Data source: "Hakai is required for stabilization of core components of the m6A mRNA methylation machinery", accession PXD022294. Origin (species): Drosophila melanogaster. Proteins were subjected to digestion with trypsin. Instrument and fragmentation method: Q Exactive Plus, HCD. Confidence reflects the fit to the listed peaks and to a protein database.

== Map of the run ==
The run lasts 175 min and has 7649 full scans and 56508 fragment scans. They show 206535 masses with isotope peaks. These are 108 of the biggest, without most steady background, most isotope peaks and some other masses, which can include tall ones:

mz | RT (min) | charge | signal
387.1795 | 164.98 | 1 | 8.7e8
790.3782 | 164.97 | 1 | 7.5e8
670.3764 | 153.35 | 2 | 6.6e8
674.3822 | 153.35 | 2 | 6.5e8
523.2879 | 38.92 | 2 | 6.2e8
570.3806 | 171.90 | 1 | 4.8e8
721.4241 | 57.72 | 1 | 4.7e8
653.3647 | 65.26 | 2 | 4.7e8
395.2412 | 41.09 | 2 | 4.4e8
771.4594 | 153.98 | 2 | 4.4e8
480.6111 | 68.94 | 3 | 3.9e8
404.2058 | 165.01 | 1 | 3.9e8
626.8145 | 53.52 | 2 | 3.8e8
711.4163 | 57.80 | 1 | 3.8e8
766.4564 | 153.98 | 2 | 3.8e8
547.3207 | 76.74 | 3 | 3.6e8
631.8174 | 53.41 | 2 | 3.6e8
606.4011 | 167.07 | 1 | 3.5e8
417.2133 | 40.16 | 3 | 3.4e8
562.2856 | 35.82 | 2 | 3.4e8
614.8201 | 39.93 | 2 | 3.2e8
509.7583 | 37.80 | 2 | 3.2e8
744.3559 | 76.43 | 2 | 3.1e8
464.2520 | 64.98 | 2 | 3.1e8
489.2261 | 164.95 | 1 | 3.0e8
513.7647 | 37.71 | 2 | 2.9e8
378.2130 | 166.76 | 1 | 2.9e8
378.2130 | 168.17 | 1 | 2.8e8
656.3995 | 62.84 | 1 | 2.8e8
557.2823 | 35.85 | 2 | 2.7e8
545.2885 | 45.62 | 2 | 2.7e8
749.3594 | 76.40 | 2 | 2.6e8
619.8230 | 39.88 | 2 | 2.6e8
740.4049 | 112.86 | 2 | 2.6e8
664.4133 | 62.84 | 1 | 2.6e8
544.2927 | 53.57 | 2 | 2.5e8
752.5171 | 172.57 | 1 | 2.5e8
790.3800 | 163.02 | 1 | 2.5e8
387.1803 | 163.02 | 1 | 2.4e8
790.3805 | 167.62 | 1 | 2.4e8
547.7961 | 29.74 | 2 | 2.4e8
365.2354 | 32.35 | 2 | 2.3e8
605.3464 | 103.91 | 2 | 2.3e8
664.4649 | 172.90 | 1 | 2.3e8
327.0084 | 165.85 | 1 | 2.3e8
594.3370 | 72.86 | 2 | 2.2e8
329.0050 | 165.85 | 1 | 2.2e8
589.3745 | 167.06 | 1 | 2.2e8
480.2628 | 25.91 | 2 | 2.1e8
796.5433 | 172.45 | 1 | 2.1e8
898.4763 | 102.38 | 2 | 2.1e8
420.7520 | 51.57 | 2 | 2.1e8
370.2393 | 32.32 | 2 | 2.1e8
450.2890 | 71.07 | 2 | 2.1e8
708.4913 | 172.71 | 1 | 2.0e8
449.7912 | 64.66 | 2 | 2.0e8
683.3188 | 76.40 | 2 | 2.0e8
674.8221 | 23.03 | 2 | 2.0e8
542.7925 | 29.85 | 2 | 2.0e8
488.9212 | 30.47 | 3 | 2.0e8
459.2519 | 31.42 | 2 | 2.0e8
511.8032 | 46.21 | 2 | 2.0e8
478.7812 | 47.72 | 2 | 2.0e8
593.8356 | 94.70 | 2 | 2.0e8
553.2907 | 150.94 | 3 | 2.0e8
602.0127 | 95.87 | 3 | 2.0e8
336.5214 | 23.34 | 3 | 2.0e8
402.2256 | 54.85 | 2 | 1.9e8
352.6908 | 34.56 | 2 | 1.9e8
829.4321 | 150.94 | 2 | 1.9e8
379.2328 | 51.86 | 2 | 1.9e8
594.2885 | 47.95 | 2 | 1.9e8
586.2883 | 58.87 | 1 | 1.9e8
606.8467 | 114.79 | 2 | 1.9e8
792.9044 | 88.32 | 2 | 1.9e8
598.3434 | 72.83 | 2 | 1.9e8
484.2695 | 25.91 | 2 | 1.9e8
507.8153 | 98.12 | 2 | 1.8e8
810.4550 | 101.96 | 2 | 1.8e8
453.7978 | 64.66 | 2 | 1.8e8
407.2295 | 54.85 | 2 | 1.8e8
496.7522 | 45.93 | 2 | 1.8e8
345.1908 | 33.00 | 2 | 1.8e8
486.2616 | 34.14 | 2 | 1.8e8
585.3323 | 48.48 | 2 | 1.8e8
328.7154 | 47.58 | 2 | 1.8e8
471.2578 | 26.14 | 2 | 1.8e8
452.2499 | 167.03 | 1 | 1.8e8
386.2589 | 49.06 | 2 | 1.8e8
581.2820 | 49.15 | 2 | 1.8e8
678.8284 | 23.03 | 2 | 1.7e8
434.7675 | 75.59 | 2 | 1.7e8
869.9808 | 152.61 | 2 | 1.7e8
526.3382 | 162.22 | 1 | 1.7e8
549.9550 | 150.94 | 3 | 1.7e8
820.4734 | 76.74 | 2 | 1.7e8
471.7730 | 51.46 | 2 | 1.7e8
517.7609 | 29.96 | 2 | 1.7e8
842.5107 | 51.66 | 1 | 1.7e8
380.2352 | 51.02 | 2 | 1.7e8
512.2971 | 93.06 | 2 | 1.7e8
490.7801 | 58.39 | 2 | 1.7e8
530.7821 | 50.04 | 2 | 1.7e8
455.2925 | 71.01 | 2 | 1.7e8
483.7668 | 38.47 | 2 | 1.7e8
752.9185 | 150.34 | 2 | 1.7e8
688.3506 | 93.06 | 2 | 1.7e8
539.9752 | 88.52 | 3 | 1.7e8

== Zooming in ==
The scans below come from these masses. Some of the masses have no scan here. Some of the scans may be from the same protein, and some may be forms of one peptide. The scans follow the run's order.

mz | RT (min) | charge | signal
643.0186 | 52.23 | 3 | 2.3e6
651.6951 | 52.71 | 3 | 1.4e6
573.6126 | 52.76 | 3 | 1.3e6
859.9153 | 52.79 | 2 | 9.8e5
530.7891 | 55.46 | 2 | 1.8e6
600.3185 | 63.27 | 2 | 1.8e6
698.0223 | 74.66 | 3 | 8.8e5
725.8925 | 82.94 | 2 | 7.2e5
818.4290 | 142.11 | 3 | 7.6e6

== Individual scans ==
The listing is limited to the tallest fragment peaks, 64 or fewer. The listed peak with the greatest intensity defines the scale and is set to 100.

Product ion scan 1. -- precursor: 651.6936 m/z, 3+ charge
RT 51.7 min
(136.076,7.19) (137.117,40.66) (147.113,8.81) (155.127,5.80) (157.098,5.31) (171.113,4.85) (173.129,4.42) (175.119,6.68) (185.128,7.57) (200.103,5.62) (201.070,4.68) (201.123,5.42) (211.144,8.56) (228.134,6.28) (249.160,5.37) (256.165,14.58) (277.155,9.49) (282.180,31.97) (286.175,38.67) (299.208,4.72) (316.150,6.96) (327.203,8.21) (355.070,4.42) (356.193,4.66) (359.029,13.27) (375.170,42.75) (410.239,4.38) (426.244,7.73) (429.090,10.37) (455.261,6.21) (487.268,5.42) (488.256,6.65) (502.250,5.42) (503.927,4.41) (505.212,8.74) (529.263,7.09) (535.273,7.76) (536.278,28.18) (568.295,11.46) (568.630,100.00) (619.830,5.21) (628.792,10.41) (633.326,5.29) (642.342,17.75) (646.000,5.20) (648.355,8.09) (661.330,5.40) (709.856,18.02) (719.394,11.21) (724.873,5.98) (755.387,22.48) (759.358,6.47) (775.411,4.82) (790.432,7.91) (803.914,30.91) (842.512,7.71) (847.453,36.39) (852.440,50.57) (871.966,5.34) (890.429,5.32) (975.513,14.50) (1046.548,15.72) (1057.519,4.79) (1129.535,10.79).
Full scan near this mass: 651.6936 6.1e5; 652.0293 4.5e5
Candidate: K[Label:13C(6)15N(2)]IPPPFK[Label:13C(6)15N(2)]PQVTSDTDTR[Label:13C(6)15N(4)]
How sure: 99%
Interpreted peaks: 568.630 y15+++, 852.440 y15++, 286.175 y2, 803.914 y14++, 536.278 y14+++, 755.387 y13++, 1129.535 y10, 185.128 y1, 502.250 y4, 633.326 y11++

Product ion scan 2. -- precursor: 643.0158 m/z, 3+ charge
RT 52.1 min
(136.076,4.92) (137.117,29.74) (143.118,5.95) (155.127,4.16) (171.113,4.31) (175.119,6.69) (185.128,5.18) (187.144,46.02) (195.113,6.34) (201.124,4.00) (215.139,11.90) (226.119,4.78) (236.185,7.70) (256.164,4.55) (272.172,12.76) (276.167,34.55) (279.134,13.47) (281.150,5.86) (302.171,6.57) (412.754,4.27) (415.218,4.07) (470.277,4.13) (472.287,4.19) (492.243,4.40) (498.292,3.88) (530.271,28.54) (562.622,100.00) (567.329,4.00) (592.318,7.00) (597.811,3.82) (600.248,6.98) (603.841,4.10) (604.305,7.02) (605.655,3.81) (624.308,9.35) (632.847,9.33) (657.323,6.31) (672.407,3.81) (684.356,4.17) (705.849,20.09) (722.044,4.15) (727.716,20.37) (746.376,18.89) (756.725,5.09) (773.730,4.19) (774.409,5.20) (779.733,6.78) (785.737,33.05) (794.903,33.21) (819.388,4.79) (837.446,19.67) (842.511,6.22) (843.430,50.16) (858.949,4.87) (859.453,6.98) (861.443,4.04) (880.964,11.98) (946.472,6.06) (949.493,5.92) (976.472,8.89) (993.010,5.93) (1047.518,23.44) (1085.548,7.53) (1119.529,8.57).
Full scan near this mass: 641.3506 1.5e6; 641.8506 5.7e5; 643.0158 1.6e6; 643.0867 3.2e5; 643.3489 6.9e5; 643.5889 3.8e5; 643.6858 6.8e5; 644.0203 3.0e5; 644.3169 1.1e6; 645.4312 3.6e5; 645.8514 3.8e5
Candidate: KIPPPFKPQVTSDTDTR
How sure: 98%
Interpreted peaks: 562.622 y15+++, 843.430 y15++, 276.167 y2, 794.903 y14++, 530.271 y14+++, 746.376 y13++, 1119.529 y10, 175.119 y1, 492.243 y4, 470.277 PPFK internal, 567.329 PPPFK internal

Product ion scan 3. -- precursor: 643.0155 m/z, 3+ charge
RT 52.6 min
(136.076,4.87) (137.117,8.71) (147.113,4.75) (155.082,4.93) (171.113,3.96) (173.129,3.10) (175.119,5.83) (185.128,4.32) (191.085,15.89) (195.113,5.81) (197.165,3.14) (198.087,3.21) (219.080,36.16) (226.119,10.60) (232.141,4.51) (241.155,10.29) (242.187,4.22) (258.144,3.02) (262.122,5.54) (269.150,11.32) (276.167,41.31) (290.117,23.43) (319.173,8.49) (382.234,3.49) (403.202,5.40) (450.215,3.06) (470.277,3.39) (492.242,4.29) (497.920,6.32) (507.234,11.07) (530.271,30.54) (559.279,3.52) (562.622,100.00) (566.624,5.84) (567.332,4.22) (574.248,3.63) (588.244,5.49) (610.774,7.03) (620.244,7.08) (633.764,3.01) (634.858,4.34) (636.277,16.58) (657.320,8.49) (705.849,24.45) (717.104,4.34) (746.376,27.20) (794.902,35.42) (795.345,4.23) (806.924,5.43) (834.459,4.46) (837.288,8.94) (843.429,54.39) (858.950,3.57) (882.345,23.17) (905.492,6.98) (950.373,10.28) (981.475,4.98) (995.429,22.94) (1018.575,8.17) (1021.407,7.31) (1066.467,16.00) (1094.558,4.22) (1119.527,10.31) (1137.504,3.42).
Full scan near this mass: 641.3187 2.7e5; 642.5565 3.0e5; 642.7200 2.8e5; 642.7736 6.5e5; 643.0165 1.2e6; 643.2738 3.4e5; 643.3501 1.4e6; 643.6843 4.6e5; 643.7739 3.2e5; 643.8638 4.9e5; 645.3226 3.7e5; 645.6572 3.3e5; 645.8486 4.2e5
Same precursor as scan 2 and at about the same time. Recurring here: scan 2's y2, y4, y10, y13++, y14++, y14+++, y15++ and y15+++.
Candidate: KIPPPFKPQVTSDTDTR
How sure: 98%
Interpreted peaks: 562.622 y15+++, 843.429 y15++, 276.167 y2, 794.902 y14++, 530.271 y14+++, 746.376 y13++, 1119.527 y10, 175.119 y1, 492.242 y4, 795.345 y7, 567.332 PPPFK internal, 242.187 b2, 470.277 PPFK internal

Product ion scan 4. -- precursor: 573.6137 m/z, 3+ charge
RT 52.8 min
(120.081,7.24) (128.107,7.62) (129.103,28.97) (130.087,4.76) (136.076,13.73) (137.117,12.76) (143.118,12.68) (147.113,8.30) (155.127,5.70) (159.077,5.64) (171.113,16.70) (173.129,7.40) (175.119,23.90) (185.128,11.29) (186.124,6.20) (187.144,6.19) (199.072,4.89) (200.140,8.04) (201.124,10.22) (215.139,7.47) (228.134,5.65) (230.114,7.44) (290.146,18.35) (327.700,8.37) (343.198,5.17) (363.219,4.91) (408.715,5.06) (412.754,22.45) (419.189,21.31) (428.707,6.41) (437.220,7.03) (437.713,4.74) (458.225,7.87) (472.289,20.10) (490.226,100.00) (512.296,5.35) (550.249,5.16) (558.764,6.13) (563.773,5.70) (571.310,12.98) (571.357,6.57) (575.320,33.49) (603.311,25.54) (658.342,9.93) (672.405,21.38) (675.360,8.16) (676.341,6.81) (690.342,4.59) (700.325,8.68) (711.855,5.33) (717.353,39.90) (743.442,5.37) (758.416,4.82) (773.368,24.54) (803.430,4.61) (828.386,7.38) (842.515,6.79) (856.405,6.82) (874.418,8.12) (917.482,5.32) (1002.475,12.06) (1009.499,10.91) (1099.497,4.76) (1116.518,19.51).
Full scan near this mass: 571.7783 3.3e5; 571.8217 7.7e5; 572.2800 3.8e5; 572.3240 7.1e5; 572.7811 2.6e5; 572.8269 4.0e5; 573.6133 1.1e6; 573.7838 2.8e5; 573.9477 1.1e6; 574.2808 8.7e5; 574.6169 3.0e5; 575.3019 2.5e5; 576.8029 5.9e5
Candidate: KVDDLSDTQNIAEDR
How sure: 99%
Interpreted peaks: 490.226 y4, 717.353 y6, 603.311 y5, 773.368 b7, 175.119 y1, 419.189 y3, 1116.518 b10, 290.146 y2, 571.310 b5, 1002.475 b9, 185.128 IA internal, 201.124 LS internal, 658.342 b6, 700.325 y6-NH3, 874.418 b8, 200.140 NI-CO internal, 458.225 b4, 230.114 TQ internal, 173.129 LS-CO internal, 828.386 y7-NH3, 856.405 b8-H2O, 428.707 b8-H2O++, 558.764 b10++, 228.134 NI internal, 343.198 b3, 550.249 b10-NH3++, 1099.497 b10-NH3, 437.713 b8++

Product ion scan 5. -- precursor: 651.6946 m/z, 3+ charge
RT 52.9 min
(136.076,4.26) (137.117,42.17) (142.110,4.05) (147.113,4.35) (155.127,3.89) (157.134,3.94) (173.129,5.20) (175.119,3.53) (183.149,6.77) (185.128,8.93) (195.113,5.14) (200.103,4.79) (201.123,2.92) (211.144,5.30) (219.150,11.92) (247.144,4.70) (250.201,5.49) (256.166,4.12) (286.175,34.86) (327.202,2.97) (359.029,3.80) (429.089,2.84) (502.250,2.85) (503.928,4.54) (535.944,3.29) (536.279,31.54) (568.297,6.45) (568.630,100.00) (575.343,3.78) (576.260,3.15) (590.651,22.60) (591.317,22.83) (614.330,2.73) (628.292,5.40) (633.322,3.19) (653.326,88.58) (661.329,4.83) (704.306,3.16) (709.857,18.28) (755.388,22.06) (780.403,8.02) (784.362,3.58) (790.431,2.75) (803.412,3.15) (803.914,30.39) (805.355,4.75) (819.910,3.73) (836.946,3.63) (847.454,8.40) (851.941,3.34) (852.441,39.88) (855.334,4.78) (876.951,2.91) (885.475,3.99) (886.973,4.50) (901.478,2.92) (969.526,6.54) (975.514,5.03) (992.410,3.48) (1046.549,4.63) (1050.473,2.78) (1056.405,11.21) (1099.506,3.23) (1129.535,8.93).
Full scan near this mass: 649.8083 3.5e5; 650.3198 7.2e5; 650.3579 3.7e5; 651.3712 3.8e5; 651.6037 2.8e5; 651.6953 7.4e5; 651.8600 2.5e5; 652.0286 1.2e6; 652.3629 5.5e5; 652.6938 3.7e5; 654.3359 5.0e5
The same precursor as scan 1. The peaks in common include scan 1's y4, y10, y11++, y13++, y14++, y14+++, y15++ and y15+++.
Candidate: K[Label:13C(6)15N(2)]IPPPFK[Label:13C(6)15N(2)]PQVTSDTDTR[Label:13C(6)15N(4)]
How sure: 99%
Interpreted peaks: 568.630 y15+++, 852.441 y15++, 286.175 y2, 536.279 y14+++, 803.914 y14++, 755.388 y13++, 1129.535 y10, 185.128 y1, 250.201 b2, 628.292 PQVTSD internal, 805.355 y7, 575.343 PPPFK[Label:13C(6)15N(2)] internal, 633.322 y11++, 704.306 y6, 502.250 y4

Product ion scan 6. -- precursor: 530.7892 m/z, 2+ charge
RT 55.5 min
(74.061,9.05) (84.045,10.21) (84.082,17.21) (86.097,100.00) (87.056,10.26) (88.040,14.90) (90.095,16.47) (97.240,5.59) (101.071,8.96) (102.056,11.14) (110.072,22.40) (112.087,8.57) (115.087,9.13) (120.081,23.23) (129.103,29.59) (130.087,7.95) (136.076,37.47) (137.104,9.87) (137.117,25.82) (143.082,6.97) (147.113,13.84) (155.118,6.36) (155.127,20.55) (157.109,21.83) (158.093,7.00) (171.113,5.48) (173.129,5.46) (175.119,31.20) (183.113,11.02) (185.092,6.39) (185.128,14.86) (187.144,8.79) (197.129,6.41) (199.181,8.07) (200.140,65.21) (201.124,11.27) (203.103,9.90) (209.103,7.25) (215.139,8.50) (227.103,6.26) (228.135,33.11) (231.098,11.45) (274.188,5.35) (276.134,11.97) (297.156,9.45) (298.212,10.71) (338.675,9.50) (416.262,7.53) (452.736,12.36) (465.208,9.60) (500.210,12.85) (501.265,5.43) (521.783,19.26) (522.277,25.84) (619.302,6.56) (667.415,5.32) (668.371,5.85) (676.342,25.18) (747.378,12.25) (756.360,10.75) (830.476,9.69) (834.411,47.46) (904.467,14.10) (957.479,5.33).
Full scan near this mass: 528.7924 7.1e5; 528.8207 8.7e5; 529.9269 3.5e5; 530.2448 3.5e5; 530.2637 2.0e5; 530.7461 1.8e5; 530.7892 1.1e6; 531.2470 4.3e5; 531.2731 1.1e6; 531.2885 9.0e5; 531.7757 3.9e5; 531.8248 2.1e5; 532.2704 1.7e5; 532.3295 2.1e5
Candidate: unidentified

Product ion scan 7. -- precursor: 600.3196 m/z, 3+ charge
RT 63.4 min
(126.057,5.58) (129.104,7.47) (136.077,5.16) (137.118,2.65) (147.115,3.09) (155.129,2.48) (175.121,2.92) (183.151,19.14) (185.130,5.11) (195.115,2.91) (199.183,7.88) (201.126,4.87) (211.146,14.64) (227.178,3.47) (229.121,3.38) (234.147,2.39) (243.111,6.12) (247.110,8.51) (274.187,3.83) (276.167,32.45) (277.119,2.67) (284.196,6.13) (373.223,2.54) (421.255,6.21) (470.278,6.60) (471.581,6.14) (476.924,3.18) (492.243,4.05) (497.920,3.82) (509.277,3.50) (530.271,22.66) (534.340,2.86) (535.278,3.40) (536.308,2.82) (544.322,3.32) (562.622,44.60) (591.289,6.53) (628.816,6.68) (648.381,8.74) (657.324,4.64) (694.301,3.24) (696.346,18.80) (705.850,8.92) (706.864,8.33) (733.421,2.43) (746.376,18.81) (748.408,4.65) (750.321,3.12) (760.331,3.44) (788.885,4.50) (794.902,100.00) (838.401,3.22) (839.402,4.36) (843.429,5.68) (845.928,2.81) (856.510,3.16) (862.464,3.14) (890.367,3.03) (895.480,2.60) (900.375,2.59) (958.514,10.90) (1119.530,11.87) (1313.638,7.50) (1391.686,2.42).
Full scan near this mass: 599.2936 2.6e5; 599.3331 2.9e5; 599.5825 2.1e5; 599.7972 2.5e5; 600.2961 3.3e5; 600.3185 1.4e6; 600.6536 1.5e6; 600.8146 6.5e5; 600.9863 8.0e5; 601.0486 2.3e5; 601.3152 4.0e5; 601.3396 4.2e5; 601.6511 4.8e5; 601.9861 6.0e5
Against scan 3, the neutral mass is about 128.09 Da lighter. Shared peaks include scan 3's y2, y4, y10, y13++, y14++, y14+++, y15++ and y15+++.
Candidate: IPPPFKPQVTSDTDTR
How sure: 95%
Interpreted peaks: 794.902 y14++, 562.622 y15+++, 276.167 y2, 530.271 y14+++, 183.151 a2, 746.376 y13++, 211.146 b2, 1119.530 y10, 470.278 PPFK internal, 843.429 y15++, 201.126 VT internal, 492.243 y4, 497.920 y13+++, 544.322 b10-H2O++, 694.301 y6, 175.121 y1, 195.115 PP internal, 373.223 PFK internal

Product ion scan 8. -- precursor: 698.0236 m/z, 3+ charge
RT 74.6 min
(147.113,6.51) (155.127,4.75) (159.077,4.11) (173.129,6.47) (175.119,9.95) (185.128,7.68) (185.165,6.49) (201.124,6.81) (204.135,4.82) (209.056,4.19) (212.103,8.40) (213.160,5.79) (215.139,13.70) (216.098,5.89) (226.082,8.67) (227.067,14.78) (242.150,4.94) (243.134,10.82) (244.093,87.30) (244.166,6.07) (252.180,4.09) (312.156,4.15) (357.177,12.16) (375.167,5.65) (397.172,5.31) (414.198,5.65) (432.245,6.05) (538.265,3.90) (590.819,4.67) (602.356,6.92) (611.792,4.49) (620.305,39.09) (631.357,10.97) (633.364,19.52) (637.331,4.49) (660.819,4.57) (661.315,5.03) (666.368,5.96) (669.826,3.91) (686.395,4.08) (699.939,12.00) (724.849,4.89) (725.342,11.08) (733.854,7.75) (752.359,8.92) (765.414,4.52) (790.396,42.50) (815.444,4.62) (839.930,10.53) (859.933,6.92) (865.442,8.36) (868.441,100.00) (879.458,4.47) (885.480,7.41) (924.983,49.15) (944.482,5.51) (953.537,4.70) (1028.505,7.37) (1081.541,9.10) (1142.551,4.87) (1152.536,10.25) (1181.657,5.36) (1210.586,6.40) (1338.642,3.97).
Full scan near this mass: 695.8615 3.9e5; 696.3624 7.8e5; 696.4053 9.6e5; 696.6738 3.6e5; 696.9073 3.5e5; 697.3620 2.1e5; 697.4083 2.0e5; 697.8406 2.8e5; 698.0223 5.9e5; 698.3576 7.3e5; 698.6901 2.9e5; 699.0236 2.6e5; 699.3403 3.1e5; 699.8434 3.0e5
Candidate: DQIGVLQQEHEEQAQALR
How sure: 99%
Interpreted peaks: 868.441 y15++, 244.093 b2, 924.983 y16++, 790.396 y13++, 227.067 b2-NH3, 357.177 b3, 725.342 y12-NH3++, 839.930 y14++, 175.119 y1, 1081.541 y9, 226.082 b2-H2O, 865.442 b8-NH3, 733.854 y12++, 185.128 AL internal, 859.933 y15-NH3++, 185.165 VL-CO internal, 1210.586 y10, 216.098 a2, 213.160 VL internal, 414.198 b4, 944.482 y8, 397.172 b4-NH3, 661.315 y11-NH3++, 242.150 QI internal, 724.849 y12-H2O++, 815.444 y7, 660.819 y11-H2O++, 686.395 y6, 1338.642 y11, 669.826 y11++

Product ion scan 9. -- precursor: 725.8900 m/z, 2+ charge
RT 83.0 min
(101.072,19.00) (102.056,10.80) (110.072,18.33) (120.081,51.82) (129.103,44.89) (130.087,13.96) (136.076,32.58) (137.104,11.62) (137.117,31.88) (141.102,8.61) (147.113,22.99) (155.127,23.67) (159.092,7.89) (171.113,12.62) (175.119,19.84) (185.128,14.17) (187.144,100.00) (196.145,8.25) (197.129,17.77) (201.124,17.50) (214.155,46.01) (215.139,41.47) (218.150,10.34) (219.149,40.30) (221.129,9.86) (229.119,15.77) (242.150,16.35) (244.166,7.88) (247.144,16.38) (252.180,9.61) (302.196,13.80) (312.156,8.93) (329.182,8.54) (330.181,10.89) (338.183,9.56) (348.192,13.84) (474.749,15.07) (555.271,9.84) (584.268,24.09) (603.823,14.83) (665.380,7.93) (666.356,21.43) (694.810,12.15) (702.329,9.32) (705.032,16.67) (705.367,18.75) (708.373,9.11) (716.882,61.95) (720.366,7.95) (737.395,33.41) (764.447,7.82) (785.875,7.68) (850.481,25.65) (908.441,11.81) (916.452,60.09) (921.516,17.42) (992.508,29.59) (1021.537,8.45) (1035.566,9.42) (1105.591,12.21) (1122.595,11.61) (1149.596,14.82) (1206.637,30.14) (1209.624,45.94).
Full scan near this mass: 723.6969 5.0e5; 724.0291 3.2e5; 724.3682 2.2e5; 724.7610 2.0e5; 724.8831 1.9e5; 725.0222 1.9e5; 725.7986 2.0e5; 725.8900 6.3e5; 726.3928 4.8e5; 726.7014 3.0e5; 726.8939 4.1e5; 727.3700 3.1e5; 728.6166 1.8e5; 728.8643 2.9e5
Candidate: QISSNALASQLYR
How sure: 99%
Interpreted peaks: 716.882 precursor-H2O++, 214.155 a2, 1209.624 y11, 737.395 y6, 136.076 Imm-Y, 850.481 y7, 584.268 b6-NH3, 666.356 y5, 175.119 y1, 101.072 a1, 921.516 y8, 242.150 b2, 1122.595 y10, 338.183 y2, 1035.566 y9, 312.156 b3-NH3, 329.182 b3, 720.366 y6-NH3

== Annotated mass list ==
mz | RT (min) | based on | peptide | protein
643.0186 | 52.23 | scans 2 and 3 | KIPPPFKPQVTSDTDTR | Akt
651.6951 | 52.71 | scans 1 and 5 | K[Label:13C(6)15N(2)]IPPPFK[Label:13C(6)15N(2)]PQVTSDTDTR[Label:13C(6)15N(4)] | Akt
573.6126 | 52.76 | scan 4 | KVDDLSDTQNIAEDR | nuf-RB
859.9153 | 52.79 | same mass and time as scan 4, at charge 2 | KVDDLSDTQNIAEDR | nuf-RB
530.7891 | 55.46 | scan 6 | not assigned | -
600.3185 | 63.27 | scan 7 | IPPPFKPQVTSDTDTR | Akt
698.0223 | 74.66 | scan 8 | DQIGVLQQEHEEQAQALR | nuf-RB
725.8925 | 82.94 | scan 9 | QISSNALASQLYR | nuf-RB
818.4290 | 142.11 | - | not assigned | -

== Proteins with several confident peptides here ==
- Scans 1, 2, 3, 5 and 7: 2 peptides of RAC serine/threonine-protein kinase (Akt, Q8INB9). These scans cover residues 535-551 of its 611 residues.
- Scans 4, 8 and 9: 3 peptides of MIP15941p (nuf-RB, D3DMM7). These scans cover residues 182-194, 235-249 and 351-368 of its 517 residues.